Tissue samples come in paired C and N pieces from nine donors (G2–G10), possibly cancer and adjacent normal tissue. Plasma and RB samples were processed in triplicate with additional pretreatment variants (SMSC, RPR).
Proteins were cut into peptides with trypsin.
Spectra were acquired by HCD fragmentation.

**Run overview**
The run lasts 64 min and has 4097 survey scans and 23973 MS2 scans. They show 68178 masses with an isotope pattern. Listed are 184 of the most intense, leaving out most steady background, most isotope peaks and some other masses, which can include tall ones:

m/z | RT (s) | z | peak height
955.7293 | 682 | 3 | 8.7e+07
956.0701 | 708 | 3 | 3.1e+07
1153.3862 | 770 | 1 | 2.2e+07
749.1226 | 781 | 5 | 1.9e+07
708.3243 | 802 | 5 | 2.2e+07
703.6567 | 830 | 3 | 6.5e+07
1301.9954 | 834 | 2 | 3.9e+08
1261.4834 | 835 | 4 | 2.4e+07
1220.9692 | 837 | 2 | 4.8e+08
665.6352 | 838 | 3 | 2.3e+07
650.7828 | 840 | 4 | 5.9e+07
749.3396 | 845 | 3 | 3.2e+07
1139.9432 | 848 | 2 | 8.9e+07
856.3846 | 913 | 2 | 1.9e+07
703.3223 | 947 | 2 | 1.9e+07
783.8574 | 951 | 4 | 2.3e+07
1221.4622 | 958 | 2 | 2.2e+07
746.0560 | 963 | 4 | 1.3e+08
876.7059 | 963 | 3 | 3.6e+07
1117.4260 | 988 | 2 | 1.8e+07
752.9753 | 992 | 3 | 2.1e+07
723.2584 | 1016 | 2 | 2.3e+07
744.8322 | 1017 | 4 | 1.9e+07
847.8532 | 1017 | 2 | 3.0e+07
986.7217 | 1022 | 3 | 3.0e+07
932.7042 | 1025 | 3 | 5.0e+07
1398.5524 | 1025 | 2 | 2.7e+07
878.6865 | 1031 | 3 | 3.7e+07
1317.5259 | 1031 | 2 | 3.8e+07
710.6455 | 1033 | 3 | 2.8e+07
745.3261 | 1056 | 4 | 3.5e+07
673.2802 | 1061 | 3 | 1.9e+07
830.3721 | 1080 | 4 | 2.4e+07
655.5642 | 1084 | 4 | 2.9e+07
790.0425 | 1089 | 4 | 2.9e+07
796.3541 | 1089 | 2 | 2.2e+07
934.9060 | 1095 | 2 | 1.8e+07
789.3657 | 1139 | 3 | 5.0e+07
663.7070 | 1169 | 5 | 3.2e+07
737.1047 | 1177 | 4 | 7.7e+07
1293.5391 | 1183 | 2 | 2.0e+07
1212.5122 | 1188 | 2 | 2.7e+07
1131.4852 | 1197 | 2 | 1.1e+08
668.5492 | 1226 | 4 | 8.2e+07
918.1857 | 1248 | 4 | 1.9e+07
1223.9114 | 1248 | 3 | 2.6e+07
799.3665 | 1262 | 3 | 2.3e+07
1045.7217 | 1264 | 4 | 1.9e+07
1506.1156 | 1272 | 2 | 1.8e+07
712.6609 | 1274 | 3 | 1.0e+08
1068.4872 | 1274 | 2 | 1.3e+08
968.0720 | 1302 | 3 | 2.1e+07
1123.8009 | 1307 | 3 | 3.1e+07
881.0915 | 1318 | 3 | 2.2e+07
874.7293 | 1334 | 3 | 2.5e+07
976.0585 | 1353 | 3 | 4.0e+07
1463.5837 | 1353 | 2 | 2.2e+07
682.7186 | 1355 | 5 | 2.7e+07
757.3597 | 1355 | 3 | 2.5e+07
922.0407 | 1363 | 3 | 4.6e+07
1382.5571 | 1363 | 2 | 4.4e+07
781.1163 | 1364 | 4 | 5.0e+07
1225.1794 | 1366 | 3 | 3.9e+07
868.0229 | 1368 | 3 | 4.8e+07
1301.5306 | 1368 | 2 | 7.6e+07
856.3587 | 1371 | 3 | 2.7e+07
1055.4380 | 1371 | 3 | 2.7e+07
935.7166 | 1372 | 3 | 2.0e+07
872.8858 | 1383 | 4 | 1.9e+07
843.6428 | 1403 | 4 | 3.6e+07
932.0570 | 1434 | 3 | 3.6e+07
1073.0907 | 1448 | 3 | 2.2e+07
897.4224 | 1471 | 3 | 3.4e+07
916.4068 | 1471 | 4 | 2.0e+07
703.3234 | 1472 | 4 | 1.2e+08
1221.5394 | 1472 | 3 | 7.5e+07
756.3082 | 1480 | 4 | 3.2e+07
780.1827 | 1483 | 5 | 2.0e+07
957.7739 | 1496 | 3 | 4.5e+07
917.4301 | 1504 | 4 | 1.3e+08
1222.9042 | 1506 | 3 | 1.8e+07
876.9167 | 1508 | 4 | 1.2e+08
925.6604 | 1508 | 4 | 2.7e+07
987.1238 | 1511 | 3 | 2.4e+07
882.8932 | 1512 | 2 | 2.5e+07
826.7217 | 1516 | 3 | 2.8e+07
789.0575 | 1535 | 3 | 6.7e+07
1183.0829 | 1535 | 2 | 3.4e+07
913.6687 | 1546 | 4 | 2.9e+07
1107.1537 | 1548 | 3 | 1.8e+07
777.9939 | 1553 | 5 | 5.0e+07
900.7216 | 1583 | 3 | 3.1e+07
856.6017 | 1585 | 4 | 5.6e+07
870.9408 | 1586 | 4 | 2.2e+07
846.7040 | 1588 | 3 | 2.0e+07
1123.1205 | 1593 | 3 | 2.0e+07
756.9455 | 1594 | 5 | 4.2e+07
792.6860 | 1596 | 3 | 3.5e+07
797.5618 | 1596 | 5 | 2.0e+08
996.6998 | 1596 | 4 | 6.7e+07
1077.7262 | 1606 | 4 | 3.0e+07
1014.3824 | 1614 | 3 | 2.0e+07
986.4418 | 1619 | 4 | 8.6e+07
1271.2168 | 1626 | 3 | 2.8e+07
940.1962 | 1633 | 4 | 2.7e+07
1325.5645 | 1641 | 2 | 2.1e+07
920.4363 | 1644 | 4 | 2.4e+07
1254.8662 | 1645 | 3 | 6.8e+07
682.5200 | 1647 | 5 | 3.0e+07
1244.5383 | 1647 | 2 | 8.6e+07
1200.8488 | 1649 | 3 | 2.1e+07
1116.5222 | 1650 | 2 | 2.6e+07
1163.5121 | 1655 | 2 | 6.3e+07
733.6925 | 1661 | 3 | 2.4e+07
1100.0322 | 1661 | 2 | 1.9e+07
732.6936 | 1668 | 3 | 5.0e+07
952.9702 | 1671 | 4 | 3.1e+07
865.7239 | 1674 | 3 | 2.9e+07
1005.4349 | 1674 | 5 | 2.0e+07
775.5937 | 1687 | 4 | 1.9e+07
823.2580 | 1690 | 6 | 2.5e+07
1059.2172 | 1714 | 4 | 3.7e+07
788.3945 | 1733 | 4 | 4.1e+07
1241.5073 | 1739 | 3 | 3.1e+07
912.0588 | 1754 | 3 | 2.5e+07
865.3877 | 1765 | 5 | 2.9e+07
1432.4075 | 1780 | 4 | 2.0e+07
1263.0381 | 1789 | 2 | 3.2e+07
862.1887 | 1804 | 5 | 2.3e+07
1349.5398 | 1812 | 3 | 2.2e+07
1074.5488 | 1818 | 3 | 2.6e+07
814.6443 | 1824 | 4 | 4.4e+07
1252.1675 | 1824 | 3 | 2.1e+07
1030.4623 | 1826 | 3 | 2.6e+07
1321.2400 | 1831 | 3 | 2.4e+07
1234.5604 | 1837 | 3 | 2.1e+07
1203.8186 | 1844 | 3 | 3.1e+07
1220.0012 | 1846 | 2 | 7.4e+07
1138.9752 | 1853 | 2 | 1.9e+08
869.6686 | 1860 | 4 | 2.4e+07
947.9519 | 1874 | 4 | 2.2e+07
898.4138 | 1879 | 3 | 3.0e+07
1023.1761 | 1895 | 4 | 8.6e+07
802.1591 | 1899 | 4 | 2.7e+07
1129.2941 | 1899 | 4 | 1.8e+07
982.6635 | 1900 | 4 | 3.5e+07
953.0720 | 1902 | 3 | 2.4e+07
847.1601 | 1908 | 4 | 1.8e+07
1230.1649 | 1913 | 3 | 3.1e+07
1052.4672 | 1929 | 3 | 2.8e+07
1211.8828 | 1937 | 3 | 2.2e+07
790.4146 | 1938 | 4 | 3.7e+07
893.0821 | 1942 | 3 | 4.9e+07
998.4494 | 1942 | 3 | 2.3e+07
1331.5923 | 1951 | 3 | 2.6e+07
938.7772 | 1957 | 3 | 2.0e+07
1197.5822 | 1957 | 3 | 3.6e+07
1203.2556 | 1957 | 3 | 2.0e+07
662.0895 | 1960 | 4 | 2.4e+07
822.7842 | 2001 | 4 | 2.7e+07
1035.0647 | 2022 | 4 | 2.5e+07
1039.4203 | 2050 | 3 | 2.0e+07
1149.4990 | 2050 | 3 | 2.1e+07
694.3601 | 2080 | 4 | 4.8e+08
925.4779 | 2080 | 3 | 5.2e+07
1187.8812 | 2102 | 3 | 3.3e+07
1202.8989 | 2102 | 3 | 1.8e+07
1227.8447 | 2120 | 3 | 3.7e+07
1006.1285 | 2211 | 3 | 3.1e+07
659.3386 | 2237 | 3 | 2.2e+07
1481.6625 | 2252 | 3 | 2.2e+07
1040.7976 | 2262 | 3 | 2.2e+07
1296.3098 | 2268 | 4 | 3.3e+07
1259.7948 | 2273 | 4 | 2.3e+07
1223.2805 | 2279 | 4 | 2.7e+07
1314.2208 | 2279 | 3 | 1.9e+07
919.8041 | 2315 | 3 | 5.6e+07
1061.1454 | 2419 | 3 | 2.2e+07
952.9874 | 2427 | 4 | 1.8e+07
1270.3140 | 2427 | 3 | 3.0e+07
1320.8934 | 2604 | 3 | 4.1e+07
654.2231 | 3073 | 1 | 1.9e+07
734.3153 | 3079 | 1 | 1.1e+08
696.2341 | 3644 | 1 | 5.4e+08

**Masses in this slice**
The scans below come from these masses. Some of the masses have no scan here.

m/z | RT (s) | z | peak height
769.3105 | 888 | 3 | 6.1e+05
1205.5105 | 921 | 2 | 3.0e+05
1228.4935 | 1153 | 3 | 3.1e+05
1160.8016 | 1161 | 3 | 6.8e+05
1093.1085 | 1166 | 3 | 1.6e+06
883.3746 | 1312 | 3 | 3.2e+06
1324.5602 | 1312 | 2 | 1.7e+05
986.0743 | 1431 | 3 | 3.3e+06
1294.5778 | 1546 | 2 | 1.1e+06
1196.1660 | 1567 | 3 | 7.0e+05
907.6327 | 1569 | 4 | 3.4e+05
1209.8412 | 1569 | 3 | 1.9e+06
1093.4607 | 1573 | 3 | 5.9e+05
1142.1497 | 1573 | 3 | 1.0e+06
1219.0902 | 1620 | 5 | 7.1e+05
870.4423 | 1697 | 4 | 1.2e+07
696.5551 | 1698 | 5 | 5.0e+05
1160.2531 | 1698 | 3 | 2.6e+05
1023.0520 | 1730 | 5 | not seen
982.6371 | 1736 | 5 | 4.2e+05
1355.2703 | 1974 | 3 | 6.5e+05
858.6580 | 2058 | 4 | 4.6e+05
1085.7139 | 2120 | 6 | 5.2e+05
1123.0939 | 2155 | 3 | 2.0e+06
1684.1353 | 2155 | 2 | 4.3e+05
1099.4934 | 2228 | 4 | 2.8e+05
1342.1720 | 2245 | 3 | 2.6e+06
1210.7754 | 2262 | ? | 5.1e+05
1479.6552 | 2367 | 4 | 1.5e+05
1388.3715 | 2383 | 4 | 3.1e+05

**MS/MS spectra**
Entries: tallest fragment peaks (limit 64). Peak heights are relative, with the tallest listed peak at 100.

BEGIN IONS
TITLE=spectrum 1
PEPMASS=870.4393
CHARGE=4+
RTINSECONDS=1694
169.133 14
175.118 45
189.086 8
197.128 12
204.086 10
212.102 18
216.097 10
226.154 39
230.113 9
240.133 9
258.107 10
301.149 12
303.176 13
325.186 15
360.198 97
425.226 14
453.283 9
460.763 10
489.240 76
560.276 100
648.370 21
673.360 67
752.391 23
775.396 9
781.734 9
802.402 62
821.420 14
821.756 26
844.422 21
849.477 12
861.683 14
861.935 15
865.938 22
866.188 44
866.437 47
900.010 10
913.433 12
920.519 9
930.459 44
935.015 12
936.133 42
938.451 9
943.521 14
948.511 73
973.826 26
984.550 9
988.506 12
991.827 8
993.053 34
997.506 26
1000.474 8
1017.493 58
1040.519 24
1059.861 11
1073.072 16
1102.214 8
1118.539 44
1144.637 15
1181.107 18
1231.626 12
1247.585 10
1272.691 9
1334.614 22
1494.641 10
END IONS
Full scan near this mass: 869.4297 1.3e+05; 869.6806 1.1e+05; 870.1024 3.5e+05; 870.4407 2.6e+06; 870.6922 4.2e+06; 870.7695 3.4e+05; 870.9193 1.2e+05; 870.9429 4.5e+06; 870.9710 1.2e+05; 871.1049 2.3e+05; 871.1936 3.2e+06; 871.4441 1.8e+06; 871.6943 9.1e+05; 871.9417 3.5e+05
Assigned peaks: {"PV-CO internal": 169.133, "y1": 175.118, "TS internal": 189.086, "PV internal": 197.128, "b3-H2O": 212.102, "SQ internal": 216.097, "PK internal": 226.154, "b3": 230.113, "AAP internal": 240.133, "QE internal": 258.107, "b4": 301.149, "y2": 303.176, "PVQ internal": 325.186, "y3": 360.198, "b9^2": 425.226, "PVQK internal": 453.283, "y4": 489.240, "y5": 560.276, "PKPEPV internal": 648.370, "y6": 673.360, "b8": 752.391, "y7": 802.402, "b24^3": 821.420, "b24^3 iso1": 821.756, "y23^3": 844.422, "b17^2": 849.477, "parent-H2O^4": 865.938, "parent-NH3^4": 866.188, "parent-NH3^4 iso1": 866.437, "b18^2": 900.010, "y8-NH3": 913.433, "a10": 920.519, "y8": 930.459, "b19-NH3^2": 935.015, "b27^3": 936.133, "b19^2": 943.521, "b10": 948.511, "b28^3": 973.826, "b20^2": 993.053, "b29^3": 997.506, "y9-NH3": 1000.474, "y9": 1017.493, "b30^3": 1040.519, "b21^2": 1073.072, "b32^3": 1102.214, "y10": 1118.539, "b12": 1144.637, "b23^2": 1181.107, "b24^2": 1231.626, "y11": 1247.585, "b13": 1272.691, "y12": 1334.614, "y13": 1494.641}
Interpretation: ASAAPKPEPVPVQKPTVTSVC(cam)SETSQELAEGQR (99%)

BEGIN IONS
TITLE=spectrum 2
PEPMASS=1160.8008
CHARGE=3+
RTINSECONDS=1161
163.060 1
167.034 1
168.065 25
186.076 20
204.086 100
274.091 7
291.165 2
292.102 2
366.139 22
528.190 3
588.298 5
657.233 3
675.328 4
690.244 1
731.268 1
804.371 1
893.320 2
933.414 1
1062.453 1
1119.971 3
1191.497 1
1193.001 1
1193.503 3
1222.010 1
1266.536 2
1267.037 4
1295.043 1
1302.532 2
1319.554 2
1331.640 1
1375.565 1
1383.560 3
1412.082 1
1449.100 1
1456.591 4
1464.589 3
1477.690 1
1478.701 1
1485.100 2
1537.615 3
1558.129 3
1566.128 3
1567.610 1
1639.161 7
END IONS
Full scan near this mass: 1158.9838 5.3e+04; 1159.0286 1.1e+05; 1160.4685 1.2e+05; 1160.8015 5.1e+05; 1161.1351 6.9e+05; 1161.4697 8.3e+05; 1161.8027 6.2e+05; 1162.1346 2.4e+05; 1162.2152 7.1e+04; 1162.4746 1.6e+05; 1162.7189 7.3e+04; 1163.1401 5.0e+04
Assigned peaks: {"HexNAc-2H2O": 168.065, "HexNAc-H2O": 186.076, "HexNAc": 204.086, "y3": 291.165, "HexHexNAc": 366.139, "Hex2HexNAc": 528.190, "y6": 588.298, "y7": 675.328, "y8": 804.371, "y9": 933.414, "y10": 1062.453, "Y1^2": 1119.971, "y11": 1191.497, "Y1+Fuc^2": 1193.001, "Y1+Fuc^2 iso1": 1193.503, "y12-NH3": 1302.532, "y12": 1319.554, "Y4^2": 1383.560, "Y5^2": 1464.589}
Interpretation: ENGTDTVQEEEESPAEGSK plus an N-glycan near 1445 Da; its composition is open (90%)

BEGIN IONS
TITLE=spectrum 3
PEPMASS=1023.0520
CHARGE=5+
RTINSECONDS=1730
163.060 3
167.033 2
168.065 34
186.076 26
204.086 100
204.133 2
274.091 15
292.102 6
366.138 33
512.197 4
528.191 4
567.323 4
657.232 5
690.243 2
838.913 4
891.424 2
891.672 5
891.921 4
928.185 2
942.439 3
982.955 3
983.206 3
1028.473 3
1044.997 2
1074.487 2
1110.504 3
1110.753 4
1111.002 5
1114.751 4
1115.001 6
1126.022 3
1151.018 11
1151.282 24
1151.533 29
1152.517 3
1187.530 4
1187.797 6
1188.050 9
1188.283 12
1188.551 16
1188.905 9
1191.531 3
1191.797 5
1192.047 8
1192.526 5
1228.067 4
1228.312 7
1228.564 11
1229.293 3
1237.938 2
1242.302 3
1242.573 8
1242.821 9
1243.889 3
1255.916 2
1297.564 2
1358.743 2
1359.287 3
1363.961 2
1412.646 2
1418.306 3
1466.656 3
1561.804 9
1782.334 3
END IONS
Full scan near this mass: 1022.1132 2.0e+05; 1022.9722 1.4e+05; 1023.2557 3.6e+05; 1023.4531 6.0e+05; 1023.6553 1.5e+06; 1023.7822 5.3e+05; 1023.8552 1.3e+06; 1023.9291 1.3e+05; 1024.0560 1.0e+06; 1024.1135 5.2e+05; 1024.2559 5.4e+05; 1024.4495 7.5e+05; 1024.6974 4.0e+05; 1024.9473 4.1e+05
Assigned peaks: no assignments
Interpretation: no reliable match

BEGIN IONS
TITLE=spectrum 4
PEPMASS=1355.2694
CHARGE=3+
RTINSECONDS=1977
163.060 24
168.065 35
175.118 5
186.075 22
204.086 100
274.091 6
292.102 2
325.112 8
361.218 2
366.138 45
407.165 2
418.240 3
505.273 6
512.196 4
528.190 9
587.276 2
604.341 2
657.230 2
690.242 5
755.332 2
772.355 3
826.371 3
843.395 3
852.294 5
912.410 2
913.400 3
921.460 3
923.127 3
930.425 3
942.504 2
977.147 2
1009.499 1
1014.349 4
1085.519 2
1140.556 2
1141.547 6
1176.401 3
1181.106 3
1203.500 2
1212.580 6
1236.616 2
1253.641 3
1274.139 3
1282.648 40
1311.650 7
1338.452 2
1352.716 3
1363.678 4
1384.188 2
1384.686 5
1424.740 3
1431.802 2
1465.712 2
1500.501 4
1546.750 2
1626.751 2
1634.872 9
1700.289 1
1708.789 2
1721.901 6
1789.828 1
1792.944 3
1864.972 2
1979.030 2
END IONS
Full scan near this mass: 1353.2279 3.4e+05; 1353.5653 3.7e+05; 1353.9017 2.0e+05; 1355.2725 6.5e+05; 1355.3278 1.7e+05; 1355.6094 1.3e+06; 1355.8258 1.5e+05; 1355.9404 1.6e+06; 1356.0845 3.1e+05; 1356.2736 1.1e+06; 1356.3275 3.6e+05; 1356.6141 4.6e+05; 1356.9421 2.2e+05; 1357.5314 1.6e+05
Assigned peaks: {"HexNAc-2H2O": 168.065, "y1": 175.118, "HexNAc-H2O": 186.075, "HexNAc": 204.086, "y3": 361.218, "HexHexNAc": 366.138, "y4": 418.240, "y5": 505.273, "Hex2HexNAc": 528.190, "b6": 587.276, "y6": 604.341, "b8-NH3": 755.332, "b8": 772.355, "b9-NH3": 826.371, "b9": 843.395, "b10-H2O": 912.410, "b10-NH3": 913.400, "Y2^3": 923.127, "b10": 930.425, "Y3^3": 977.147, "y10": 1009.499, "b12": 1140.556, "Y0^2": 1181.106, "b13-NH3": 1236.616, "b13": 1253.641, "Y1^2": 1282.648, "b14": 1352.716, "Y2^2": 1384.188, "Y2^2 iso1": 1384.686, "y14": 1431.802}
Interpretation: VTNSNANAASPLIVAGYNVSGSVR carrying about 1703 Da of N-glycan of unsettled composition (90%)

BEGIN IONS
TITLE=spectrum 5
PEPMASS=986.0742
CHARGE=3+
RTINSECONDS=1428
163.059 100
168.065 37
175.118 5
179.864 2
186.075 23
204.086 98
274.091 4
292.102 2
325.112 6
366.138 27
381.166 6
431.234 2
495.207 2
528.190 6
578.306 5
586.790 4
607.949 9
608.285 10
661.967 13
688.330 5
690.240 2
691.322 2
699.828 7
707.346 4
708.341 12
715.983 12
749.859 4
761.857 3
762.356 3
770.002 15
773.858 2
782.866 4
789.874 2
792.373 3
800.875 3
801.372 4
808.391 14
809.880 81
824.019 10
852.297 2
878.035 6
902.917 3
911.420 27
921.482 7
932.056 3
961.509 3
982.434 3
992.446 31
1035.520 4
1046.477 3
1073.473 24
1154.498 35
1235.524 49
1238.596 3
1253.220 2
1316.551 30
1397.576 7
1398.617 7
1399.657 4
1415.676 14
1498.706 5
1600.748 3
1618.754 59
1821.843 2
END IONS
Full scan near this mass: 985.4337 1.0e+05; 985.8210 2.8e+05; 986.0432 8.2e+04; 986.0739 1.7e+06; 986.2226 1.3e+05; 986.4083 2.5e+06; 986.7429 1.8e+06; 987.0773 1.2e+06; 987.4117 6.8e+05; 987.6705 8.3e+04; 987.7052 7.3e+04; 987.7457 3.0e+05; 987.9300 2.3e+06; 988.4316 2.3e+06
Assigned peaks: {"HexNAc-2H2O": 168.065, "y1": 175.118, "HexNAc-H2O": 186.075, "HexNAc": 204.086, "HexHexNAc": 366.138, "b3": 381.166, "y3": 431.234, "b4": 495.207, "Hex2HexNAc": 528.190, "y4": 578.306, "y9^2": 586.790, "Y2^3": 607.949, "b5": 608.285, "Y3^3": 661.967, "b6-H2O": 691.322, "y5": 707.346, "Y0^2": 708.341, "Y4^3": 715.983, "Y5^3": 770.002, "y6": 808.391, "Y1^2": 809.880, "Y2^2": 911.420, "y7": 921.482, "Y3^2": 992.446, "y8": 1035.520, "Y4^2": 1073.473, "Y5^2": 1154.498, "Y0": 1415.676, "Y1": 1618.754, "Y2": 1821.843}
Interpretation: WGHNITEFQQR, glycosylated (about 1541 Da of glycan, composition uncertain) (90%)

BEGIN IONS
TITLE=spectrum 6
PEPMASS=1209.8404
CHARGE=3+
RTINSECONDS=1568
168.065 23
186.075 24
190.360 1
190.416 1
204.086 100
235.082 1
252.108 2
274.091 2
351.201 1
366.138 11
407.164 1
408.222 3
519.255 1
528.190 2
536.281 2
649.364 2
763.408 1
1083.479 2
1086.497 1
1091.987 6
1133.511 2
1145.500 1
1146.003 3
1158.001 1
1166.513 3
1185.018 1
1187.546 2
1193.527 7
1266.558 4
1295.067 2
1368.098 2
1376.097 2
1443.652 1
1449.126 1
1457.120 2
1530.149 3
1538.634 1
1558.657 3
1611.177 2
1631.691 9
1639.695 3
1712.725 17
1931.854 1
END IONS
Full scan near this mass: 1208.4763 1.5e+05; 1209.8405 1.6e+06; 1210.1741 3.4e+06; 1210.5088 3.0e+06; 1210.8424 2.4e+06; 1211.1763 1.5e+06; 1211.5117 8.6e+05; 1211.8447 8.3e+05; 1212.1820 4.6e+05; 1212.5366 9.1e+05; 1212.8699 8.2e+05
Assigned peaks: {"HexNAc-2H2O": 168.065, "HexNAc-H2O": 186.075, "HexNAc": 204.086, "b2-NH3": 235.082, "b2": 252.108, "y3": 351.201, "HexHexNAc": 366.138, "y4": 408.222, "y5-NH3": 519.255, "Hex2HexNAc": 528.190, "y5": 536.281, "y6": 649.364, "y7": 763.408, "y9": 1086.497, "Y0^2": 1091.987, "y10": 1187.546, "Y1^2": 1193.527, "Y1+Fuc^2": 1266.558, "Y2^2": 1295.067, "Y2+Fuc^2": 1368.098, "Y3^2": 1376.097, "y12": 1443.652, "Y4^2": 1457.120, "y16": 1931.854}
Interpretation: N(HexNAc4Hex3Fuc1)HTC(cam)NLQQTC(cam)YNLQGGFK (90%)

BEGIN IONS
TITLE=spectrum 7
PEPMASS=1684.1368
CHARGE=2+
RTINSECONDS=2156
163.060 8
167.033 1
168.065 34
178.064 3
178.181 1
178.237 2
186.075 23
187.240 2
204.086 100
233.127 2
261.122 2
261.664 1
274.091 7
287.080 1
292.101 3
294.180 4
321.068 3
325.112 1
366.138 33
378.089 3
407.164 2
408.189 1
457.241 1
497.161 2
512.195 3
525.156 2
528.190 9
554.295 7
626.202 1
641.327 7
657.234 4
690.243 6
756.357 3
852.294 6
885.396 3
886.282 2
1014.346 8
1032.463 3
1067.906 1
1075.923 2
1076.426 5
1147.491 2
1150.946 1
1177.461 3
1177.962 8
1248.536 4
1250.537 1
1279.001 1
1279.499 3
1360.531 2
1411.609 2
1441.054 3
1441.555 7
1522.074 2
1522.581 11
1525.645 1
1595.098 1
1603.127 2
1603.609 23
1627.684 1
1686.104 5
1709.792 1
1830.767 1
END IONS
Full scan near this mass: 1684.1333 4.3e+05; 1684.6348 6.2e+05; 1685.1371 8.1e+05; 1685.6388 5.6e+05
Assigned peaks: {"HexNAc-2H2O": 168.065, "HexNAc-H2O": 186.075, "HexNAc": 204.086, "PY-CO internal": 233.127, "PY internal": 261.122, "y2": 294.180, "b2": 321.068, "HexHexNAc": 366.138, "b3": 378.089, "PYF internal": 408.189, "y3": 457.241, "a4": 497.161, "b4": 525.156, "Hex2HexNAc": 528.190, "y4": 554.295, "b5": 626.202, "y5": 641.327, "y6": 756.357, "y7": 885.396, "b7-NH3": 886.282, "y8": 1032.463, "Y0^2": 1075.923, "y9": 1147.491, "Y1^2": 1177.461, "Y1^2 iso1": 1177.962, "y10": 1248.536, "Y2^2": 1279.001, "Y2^2 iso1": 1279.499, "y11": 1411.609, "Y4^2": 1441.054, "Y4^2 iso1": 1441.555, "Y5^2": 1522.074, "y12": 1525.645, "y15": 1830.767}
Interpretation: C(cam)C(cam)GFTNYTDFEDSPYFK with an N-glycan of about 1216 Da, composition not settled (90%)

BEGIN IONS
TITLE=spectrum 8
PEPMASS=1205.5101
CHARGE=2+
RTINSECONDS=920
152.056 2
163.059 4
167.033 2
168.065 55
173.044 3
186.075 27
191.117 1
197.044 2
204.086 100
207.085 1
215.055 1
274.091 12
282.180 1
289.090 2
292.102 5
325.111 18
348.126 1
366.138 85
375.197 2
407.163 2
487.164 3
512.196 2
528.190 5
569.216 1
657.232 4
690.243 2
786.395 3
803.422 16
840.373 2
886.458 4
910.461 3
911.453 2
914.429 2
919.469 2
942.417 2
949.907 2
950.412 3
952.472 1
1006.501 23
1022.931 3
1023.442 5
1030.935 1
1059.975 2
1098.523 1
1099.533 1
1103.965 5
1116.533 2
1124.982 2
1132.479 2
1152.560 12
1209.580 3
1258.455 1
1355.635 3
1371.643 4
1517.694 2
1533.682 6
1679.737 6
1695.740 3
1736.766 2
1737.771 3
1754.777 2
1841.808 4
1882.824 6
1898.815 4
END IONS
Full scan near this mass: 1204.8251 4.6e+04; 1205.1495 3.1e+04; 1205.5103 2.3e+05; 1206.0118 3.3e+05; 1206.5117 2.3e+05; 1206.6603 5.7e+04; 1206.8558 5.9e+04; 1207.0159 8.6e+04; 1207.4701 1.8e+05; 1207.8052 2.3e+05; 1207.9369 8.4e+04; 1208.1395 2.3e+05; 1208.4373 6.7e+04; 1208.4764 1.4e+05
Assigned peaks: no assignments
Interpretation: no reliable match

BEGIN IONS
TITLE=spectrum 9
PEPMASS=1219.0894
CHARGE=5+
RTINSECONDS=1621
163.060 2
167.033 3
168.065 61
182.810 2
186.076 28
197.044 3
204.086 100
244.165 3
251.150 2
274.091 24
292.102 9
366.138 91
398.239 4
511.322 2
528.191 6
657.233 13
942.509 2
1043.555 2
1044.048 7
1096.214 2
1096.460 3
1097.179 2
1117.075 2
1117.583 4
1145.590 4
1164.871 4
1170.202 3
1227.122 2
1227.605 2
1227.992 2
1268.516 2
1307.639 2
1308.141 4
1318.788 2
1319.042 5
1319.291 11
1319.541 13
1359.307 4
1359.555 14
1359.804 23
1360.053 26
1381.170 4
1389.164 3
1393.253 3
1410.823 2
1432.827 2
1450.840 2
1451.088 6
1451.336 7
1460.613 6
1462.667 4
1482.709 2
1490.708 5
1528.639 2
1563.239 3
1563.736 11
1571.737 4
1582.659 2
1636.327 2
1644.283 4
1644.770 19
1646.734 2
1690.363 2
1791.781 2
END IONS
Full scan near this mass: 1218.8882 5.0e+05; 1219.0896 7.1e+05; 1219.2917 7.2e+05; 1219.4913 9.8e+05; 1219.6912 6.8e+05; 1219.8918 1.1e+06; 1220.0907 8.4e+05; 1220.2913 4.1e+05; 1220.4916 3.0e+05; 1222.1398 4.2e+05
Assigned peaks: no assignments
Interpretation: not identified

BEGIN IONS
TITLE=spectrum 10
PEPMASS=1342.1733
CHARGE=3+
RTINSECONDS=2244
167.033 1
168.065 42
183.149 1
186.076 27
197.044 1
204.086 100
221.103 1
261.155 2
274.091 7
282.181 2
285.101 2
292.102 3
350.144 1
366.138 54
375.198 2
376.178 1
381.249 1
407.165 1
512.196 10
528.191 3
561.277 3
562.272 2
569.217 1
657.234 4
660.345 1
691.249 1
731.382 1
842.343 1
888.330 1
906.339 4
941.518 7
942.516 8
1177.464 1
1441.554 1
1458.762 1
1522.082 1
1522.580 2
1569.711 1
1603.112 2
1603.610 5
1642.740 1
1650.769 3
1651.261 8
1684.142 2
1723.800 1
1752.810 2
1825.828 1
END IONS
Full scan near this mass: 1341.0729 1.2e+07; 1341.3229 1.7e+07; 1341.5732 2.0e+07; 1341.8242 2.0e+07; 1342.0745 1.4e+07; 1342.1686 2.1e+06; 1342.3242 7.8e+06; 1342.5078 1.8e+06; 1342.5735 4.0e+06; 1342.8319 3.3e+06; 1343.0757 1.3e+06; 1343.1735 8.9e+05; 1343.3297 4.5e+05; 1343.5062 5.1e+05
Assigned peaks: no assignments
Interpretation: none found

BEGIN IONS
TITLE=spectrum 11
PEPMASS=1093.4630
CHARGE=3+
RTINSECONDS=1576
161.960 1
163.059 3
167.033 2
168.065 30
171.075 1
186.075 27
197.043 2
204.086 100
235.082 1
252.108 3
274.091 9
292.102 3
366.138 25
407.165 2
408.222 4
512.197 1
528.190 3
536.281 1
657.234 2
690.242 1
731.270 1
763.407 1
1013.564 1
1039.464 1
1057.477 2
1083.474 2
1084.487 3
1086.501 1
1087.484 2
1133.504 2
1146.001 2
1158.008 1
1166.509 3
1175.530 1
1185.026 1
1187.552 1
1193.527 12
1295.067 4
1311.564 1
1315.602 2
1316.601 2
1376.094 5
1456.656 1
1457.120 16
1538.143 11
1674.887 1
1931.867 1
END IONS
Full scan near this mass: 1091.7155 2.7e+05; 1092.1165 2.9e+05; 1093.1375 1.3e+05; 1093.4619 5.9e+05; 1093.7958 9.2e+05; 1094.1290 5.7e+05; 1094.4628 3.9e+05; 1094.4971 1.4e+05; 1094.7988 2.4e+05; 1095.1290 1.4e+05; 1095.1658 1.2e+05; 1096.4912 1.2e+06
Assigned peaks: {"HexNAc-2H2O": 168.065, "HexNAc-H2O": 186.075, "HexNAc": 204.086, "b2-NH3": 235.082, "b2": 252.108, "HexHexNAc": 366.138, "y4": 408.222, "Hex2HexNAc": 528.190, "y5": 536.281, "y7": 763.407, "y9": 1086.501, "y10": 1187.552, "Y1^2": 1193.527, "Y2^2": 1295.067, "y11": 1315.602, "y11 iso1": 1316.601, "Y3^2": 1376.094, "Y4^2": 1457.120, "Y5^2": 1538.143, "y16": 1931.867}
Interpretation: NHTC(cam)NLQQTC(cam)YNLQGGFK plus an N-glycan near 1095 Da; its composition is open (90%)

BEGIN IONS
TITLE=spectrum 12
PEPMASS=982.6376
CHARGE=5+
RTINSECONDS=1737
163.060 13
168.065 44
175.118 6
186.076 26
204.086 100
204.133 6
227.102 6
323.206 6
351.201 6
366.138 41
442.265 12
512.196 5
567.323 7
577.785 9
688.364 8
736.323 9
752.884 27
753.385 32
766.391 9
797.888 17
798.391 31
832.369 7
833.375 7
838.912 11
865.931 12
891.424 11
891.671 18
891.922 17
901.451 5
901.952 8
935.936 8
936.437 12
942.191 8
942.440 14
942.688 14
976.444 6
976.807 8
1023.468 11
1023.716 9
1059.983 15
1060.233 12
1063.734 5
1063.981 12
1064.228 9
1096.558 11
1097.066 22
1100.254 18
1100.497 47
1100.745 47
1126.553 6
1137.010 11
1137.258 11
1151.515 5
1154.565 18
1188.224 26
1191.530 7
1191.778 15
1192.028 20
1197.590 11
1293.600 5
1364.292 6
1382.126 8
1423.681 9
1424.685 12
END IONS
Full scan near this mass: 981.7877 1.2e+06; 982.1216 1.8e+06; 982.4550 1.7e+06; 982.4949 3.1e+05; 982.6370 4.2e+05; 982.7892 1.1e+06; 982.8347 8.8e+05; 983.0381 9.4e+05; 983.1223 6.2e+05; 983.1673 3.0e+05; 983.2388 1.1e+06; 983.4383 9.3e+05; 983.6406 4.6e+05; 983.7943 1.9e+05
Assigned peaks: no assignments
Interpretation: not identified

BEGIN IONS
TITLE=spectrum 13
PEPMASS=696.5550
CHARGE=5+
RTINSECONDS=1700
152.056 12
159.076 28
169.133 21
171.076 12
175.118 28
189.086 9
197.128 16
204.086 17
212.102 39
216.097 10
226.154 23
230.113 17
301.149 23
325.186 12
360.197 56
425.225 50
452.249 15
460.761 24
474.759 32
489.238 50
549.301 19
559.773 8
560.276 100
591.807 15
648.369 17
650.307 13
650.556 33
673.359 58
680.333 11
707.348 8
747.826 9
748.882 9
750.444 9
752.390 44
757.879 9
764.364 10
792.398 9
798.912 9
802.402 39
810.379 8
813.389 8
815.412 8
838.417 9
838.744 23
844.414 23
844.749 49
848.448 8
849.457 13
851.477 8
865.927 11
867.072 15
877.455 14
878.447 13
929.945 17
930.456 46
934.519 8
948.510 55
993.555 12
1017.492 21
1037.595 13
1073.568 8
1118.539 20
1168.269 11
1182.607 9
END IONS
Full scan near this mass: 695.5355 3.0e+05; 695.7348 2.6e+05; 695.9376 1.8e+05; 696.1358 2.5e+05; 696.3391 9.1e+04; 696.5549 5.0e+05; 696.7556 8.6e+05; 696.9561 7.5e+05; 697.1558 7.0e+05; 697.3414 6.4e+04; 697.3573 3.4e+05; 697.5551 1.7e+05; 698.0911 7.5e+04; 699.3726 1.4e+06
The same neutral mass as scan 1, at another charge and at about the same time. Recurring here: that scan's y4, y5, y6, y7, y8, y9, y10 and y23^3.
Assigned peaks: {"b2": 159.076, "PV-CO internal": 169.133, "TS-H2O internal": 171.076, "y1": 175.118, "TS internal": 189.086, "PV internal": 197.128, "b3-H2O": 212.102, "SQ internal": 216.097, "PK internal": 226.154, "b3": 230.113, "b4": 301.149, "PVQ internal": 325.186, "y3": 360.197, "b9^2": 425.225, "PKPE internal": 452.249, "b10^2": 474.759, "y4": 489.238, "PKPEP internal": 549.301, "y10^2": 559.773, "y5": 560.276, "PKPEPV internal": 648.369, "y6": 673.359, "y13^2": 747.826, "b8": 752.390, "y7": 802.402, "y23^3": 844.414, "y23^3 iso1": 844.749, "y8": 930.456, "b19-H2O^2": 934.519, "b10": 948.510, "y9": 1017.492, "y10": 1118.539}
Interpretation: ASAAPKPEPVPVQKPTVTSVC(cam)SETSQELAEGQR (99%)

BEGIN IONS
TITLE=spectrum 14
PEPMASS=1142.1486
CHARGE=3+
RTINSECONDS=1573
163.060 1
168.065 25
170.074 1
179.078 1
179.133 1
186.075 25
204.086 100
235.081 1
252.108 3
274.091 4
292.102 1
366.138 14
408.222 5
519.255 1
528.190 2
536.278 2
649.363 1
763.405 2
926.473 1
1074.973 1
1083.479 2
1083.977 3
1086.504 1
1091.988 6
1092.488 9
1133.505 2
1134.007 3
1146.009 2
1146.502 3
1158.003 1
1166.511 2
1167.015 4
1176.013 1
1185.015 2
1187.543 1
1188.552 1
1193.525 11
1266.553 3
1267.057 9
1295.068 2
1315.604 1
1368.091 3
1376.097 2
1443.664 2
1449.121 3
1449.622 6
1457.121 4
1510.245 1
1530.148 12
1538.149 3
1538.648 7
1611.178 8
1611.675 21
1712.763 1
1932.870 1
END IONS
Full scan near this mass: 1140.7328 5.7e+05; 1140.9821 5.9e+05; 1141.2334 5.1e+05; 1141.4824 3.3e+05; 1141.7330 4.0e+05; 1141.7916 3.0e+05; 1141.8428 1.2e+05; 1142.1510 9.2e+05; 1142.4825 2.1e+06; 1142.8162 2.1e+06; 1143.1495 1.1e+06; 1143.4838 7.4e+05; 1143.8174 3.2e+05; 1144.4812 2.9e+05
Assigned peaks: {"HexNAc-2H2O": 168.065, "HexNAc-H2O": 186.075, "HexNAc": 204.086, "b2-NH3": 235.081, "b2": 252.108, "HexHexNAc": 366.138, "y4": 408.222, "y5-NH3": 519.255, "Hex2HexNAc": 528.190, "y5": 536.278, "y6": 649.363, "y7": 763.405, "y8": 926.473, "y9": 1086.504, "Y0^2": 1091.988, "Y0^2 iso1": 1092.488, "y10": 1187.543, "y10 iso1": 1188.552, "Y1^2": 1193.525, "Y1+Fuc^2": 1266.553, "Y1+Fuc^2 iso1": 1267.057, "Y2^2": 1295.068, "y11": 1315.604, "Y2+Fuc^2": 1368.091, "Y3^2": 1376.097, "y12": 1443.664, "Y4^2": 1457.121, "Y5^2": 1538.149, "Y5^2 iso1": 1538.648}
Interpretation: NHTC(cam)NLQQTC(cam)YNLQGGFK, glycosylated (about 1241 Da of glycan, composition uncertain) (90%)

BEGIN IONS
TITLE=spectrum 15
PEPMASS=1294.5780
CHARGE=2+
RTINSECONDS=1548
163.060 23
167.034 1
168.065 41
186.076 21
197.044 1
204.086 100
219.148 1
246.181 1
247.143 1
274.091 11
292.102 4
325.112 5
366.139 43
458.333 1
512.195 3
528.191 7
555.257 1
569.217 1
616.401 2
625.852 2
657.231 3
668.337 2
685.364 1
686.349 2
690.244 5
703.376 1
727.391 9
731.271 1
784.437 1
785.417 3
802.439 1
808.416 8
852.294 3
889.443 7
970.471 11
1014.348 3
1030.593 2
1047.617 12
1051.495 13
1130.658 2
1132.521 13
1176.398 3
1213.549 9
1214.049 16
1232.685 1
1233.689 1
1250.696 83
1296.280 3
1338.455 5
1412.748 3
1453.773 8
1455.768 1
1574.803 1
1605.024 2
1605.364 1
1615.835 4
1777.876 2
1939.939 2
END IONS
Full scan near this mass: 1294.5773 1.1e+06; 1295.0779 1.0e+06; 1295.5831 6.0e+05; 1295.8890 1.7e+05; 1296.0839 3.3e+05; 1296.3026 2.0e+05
Assigned peaks: {"HexNAc-2H2O": 168.065, "HexNAc-H2O": 186.076, "HexNAc": 204.086, "a2": 219.148, "y2": 246.181, "b2": 247.143, "HexHexNAc": 366.139, "y4": 458.333, "Hex2HexNAc": 528.191, "y6": 616.401, "Y1^2": 625.852, "b7-H2O": 685.364, "b7-NH3": 686.349, "b7": 703.376, "Y2^2": 727.391, "b8-H2O": 784.437, "b8-NH3": 785.417, "b8": 802.439, "Y3^2": 808.416, "Y4^2": 889.443, "Y5^2": 970.471, "Y0": 1047.617, "Y1": 1250.696, "Y2": 1453.773, "Y3": 1615.835, "Y4": 1777.876, "Y5": 1939.939}
Interpretation: VFANGTLVVK carrying about 1541 Da of N-glycan of unsettled composition (90%)

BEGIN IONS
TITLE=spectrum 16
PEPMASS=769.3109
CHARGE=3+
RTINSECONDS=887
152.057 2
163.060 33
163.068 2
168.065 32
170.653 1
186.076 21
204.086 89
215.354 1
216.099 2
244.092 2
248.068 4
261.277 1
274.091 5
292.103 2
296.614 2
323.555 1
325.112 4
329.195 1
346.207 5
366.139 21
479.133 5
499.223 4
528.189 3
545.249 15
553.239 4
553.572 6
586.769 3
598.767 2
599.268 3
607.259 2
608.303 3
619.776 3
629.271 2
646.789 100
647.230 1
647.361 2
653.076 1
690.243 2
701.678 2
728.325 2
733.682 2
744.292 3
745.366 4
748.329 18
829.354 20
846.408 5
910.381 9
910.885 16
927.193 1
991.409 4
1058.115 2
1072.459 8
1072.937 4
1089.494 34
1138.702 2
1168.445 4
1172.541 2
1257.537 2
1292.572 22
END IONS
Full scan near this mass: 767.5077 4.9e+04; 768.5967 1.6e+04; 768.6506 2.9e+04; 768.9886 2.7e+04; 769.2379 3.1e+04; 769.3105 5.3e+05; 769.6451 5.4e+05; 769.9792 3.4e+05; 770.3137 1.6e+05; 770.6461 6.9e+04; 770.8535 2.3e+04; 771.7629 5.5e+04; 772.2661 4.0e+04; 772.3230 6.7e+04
Assigned peaks: {"HexNAc-2H2O": 168.065, "HexNAc-H2O": 186.076, "HexNAc": 204.086, "a2": 216.099, "b2": 244.092, "y4": 346.207, "HexHexNAc": 366.139, "Y2^3": 499.223, "Hex2HexNAc": 528.189, "Y0^2": 545.249, "Y3^3": 553.239, "Y3^3 iso1": 553.572, "Y4^3": 607.259, "y6": 608.303, "b5": 629.271, "Y1^2": 646.789, "b6": 744.292, "y7": 745.366, "Y2^2": 748.329, "Y3^2": 829.354, "y8": 846.408, "Y4^2": 910.381, "Y4^2 iso1": 910.885, "Y5^2": 991.409, "Y0": 1089.494, "Y1": 1292.572}
Interpretation: NETHFDAGAK carrying about 1216 Da of N-glycan of unsettled composition (90%)

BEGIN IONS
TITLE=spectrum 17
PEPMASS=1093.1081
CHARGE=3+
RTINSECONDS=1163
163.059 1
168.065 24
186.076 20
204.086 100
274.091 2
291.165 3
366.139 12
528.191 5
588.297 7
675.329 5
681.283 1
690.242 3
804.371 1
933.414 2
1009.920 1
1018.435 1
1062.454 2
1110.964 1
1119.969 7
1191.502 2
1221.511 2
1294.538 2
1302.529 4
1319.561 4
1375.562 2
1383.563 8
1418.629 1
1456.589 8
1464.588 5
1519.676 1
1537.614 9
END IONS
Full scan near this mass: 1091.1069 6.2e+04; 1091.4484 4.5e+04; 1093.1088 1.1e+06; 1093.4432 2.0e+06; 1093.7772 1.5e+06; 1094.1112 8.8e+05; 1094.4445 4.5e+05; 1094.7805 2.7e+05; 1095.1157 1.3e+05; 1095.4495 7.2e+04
Assigned peaks: {"HexNAc-2H2O": 168.065, "HexNAc-H2O": 186.076, "HexNAc": 204.086, "y3": 291.165, "HexHexNAc": 366.139, "Hex2HexNAc": 528.191, "y6": 588.297, "y7": 675.329, "y8": 804.371, "y9": 933.414, "Y0^2": 1018.435, "y10": 1062.454, "Y1^2": 1119.969, "y11": 1191.502, "Y2^2": 1221.511, "Y2+Fuc^2": 1294.538, "y12-NH3": 1302.529, "y12": 1319.561, "Y4^2": 1383.563, "y13": 1418.629, "Y5^2": 1464.588, "y14": 1519.676}
Interpretation: EN(HexNAc3Hex3Fuc1)GTDTVQEEEESPAEGSK (90%)

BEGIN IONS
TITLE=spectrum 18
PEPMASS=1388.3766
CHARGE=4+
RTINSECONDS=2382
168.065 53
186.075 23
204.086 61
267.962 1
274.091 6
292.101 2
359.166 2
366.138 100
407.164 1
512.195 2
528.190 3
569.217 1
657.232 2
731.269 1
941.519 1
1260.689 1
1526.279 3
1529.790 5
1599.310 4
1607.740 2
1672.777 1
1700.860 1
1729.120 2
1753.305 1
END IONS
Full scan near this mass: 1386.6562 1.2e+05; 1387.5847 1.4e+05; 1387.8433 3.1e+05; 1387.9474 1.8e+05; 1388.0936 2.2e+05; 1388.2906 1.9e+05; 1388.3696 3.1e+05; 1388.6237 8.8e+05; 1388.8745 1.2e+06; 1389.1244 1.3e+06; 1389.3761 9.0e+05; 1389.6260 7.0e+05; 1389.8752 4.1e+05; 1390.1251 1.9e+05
Assigned peaks: no assignments
Interpretation: unidentified

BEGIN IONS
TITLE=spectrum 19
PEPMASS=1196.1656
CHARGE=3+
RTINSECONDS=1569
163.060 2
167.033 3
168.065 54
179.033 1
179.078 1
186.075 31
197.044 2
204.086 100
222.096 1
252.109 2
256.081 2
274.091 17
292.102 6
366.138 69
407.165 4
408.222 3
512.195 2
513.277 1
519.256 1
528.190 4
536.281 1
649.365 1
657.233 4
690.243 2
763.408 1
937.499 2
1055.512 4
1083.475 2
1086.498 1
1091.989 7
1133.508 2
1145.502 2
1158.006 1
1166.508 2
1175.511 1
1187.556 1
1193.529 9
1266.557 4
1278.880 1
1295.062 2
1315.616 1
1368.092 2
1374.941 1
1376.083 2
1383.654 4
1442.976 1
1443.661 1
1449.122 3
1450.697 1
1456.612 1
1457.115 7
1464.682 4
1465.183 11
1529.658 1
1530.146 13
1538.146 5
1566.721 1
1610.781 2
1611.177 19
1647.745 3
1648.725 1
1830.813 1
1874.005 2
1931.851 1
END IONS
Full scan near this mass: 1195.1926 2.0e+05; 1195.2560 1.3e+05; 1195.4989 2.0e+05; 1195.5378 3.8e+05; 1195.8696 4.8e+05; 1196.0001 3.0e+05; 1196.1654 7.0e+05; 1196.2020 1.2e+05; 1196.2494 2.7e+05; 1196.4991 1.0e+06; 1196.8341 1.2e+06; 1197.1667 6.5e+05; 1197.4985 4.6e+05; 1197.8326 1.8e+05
Assigned peaks: {"HexNAc-2H2O": 168.065, "HexNAc-H2O": 186.075, "HexNAc": 204.086, "b2": 252.109, "HexHexNAc": 366.138, "y4": 408.222, "HexHexNAcFuc": 512.195, "y5-NH3": 519.256, "Hex2HexNAc": 528.190, "y5": 536.281, "y6": 649.365, "y7": 763.408, "y9": 1086.498, "Y0^2": 1091.989, "y10": 1187.556, "Y1^2": 1193.529, "Y1+Fuc^2": 1266.557, "Y2^2": 1295.062, "y11": 1315.616, "Y2+Fuc^2": 1368.092, "Y3^2": 1376.083, "y12": 1443.661, "Y4^2": 1457.115, "Y5^2": 1538.146, "y15": 1830.813, "y16": 1931.851}
Interpretation: NHTC(cam)NLQQTC(cam)YNLQGGFK with an N-glycan of about 1404 Da, composition not settled (90%)

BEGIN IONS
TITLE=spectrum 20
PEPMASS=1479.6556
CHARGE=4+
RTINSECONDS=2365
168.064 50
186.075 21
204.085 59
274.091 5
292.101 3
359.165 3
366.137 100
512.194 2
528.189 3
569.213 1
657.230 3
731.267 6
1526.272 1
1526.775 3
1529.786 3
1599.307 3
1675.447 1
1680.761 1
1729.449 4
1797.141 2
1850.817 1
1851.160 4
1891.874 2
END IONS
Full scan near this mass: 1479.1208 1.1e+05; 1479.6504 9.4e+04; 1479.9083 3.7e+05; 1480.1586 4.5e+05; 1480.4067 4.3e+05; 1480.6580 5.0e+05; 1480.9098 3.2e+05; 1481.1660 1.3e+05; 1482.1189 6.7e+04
Assigned peaks: no assignments
Interpretation: no peptide assigned

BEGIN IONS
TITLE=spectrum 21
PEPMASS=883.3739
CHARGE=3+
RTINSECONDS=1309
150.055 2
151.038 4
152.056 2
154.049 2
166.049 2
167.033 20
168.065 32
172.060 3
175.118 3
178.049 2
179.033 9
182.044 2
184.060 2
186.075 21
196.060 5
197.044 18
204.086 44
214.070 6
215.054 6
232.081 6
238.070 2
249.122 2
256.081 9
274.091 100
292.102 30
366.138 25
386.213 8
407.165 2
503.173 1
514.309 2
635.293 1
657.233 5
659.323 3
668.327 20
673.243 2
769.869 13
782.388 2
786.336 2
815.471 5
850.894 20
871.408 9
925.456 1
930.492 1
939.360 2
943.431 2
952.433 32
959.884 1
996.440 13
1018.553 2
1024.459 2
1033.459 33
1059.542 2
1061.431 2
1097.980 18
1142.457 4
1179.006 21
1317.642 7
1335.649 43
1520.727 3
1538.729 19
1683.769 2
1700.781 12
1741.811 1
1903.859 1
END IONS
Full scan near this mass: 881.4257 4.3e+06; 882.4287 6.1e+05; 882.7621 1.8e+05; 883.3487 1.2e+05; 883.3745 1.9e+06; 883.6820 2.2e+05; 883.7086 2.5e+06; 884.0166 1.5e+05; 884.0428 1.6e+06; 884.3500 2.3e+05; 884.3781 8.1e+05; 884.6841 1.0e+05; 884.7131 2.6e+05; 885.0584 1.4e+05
Assigned peaks: {"HexNAc-2H2O": 168.065, "y1": 175.118, "HexNAc-H2O": 186.075, "HexNAc": 204.086, "a2": 249.122, "NeuAc-H2O": 274.091, "NeuAc": 292.102, "HexHexNAc": 366.138, "y3": 386.213, "b4-H2O": 503.173, "y4": 514.309, "HexHexNAcNeuAc": 657.233, "Y0^2": 668.327, "Y1^2": 769.869, "y7": 815.471, "y8": 930.492, "y9": 1059.542, "Y0": 1335.649, "Y1": 1538.729}
Interpretation: EFEDSTLKPNR + O-linked sugar of composition HexNAc2Hex2NeuAc2 (+1312.455 Da) (site open) (90%)

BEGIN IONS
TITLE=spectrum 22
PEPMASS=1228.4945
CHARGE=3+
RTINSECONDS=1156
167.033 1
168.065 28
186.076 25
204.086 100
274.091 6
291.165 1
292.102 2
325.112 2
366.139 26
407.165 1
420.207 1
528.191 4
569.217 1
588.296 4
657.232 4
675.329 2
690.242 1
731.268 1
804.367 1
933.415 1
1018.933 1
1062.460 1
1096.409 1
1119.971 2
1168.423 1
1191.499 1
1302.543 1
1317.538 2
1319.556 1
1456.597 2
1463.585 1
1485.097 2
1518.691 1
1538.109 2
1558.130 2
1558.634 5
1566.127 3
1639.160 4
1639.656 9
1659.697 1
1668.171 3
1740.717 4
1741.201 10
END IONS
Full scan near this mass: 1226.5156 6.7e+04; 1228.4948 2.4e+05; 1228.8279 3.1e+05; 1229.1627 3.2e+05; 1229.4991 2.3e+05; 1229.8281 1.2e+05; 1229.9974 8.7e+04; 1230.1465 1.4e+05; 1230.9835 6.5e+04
Assigned peaks: no assignments
Interpretation: unassigned

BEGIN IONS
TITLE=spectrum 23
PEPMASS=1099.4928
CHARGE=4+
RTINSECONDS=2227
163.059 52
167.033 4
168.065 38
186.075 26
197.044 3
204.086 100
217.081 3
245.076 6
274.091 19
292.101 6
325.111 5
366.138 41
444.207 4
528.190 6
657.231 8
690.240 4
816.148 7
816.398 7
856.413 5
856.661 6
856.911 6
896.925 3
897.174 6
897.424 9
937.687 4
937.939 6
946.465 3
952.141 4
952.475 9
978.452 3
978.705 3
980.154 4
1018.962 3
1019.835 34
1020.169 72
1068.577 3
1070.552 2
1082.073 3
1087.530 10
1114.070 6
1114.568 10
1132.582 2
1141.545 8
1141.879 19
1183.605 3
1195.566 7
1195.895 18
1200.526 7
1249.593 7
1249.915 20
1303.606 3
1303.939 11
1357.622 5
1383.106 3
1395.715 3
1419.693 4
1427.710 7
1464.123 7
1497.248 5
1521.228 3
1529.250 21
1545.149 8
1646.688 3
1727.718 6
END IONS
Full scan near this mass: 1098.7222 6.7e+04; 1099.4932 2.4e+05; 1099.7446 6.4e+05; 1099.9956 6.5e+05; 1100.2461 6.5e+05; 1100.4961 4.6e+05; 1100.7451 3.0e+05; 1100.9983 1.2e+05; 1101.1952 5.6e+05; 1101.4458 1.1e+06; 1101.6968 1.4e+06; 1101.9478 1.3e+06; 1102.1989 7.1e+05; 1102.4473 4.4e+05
Assigned peaks: {"HexNAc-2H2O": 168.065, "HexNAc-H2O": 186.075, "HexNAc": 204.086, "a2": 217.081, "b2": 245.076, "HexHexNAc": 366.138, "Hex2HexNAc": 528.190, "Y3^4": 856.413, "Y3^4 iso1": 856.661, "Y3^4 iso2": 856.911, "b17-NH3^2": 896.925, "y7": 946.465, "Y0^3": 952.141, "Y0^3 iso1": 952.475, "Y1^3": 1019.835, "Y1^3 iso1": 1020.169, "y9-CH4SO": 1068.577, "y18^2": 1070.552, "y19-CH4SO^2": 1082.073, "Y2^3": 1087.530, "y19^2": 1114.070, "y9-H2O": 1114.568, "y9": 1132.582, "Y3^3": 1141.545, "Y3^3 iso1": 1141.879, "y10-CH4SO": 1183.605, "Y4^3": 1195.566, "Y4^3 iso1": 1195.895, "b12-NH3": 1249.593, "Y0^2": 1427.710, "Y1^2": 1529.250}
Interpretation: DEIGNVSTSHLLILDDSVEM(ox)EIRPR, glycosylated (about 1541 Da of glycan, composition uncertain) (90%)

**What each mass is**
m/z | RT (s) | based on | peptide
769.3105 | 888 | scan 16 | NETHFDAGAK, glycosylated (about 1216 Da of glycan, composition uncertain)
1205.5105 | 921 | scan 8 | no label
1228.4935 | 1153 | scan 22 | no label
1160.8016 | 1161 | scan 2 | ENGTDTVQEEEESPAEGSK, glycosylated (about 1445 Da of glycan, composition uncertain)
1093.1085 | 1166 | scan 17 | EN(HexNAc3Hex3Fuc1)GTDTVQEEEESPAEGSK
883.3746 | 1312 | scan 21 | EFEDSTLKPNR plus O-linked sugar of composition HexNAc2Hex2NeuAc2 (+1312.455 Da), site not determined
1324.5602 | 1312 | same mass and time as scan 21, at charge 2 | EFEDSTLKPNR plus O-linked sugar of composition HexNAc2Hex2NeuAc2 (+1312.455 Da), site not determined
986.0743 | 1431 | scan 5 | WGHNITEFQQR with an N-glycan of about 1541 Da, composition not settled
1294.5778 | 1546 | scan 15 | VFANGTLVVK, glycosylated (about 1541 Da of glycan, composition uncertain)
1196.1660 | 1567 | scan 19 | NHTC(cam)NLQQTC(cam)YNLQGGFK plus an N-glycan near 1404 Da; its composition is open
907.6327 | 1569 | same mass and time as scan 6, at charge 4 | N(HexNAc4Hex3Fuc1)HTC(cam)NLQQTC(cam)YNLQGGFK
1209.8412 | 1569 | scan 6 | N(HexNAc4Hex3Fuc1)HTC(cam)NLQQTC(cam)YNLQGGFK
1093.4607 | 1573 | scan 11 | NHTC(cam)NLQQTC(cam)YNLQGGFK carrying about 1095 Da of N-glycan of unsettled composition
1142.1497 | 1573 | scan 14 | NHTC(cam)NLQQTC(cam)YNLQGGFK carrying about 1241 Da of N-glycan of unsettled composition
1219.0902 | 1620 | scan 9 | no label
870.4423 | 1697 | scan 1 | ASAAPKPEPVPVQKPTVTSVC(cam)SETSQELAEGQR
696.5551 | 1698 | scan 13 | ASAAPKPEPVPVQKPTVTSVC(cam)SETSQELAEGQR
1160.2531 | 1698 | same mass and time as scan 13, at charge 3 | ASAAPKPEPVPVQKPTVTSVC(cam)SETSQELAEGQR
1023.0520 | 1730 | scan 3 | no label
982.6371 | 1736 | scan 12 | no label
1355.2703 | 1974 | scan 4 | VTNSNANAASPLIVAGYNVSGSVR with an N-glycan of about 1703 Da, composition not settled
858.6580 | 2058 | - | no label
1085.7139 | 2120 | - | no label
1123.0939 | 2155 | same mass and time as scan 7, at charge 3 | C(cam)C(cam)GFTNYTDFEDSPYFK, glycosylated (about 1216 Da of glycan, composition uncertain)
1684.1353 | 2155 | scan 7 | C(cam)C(cam)GFTNYTDFEDSPYFK carrying about 1216 Da of N-glycan of unsettled composition
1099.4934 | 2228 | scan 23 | DEIGNVSTSHLLILDDSVEM(ox)EIRPR carrying about 1541 Da of N-glycan of unsettled composition
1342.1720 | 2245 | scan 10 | no label
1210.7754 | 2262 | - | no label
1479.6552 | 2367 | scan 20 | no label
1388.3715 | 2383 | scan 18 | no label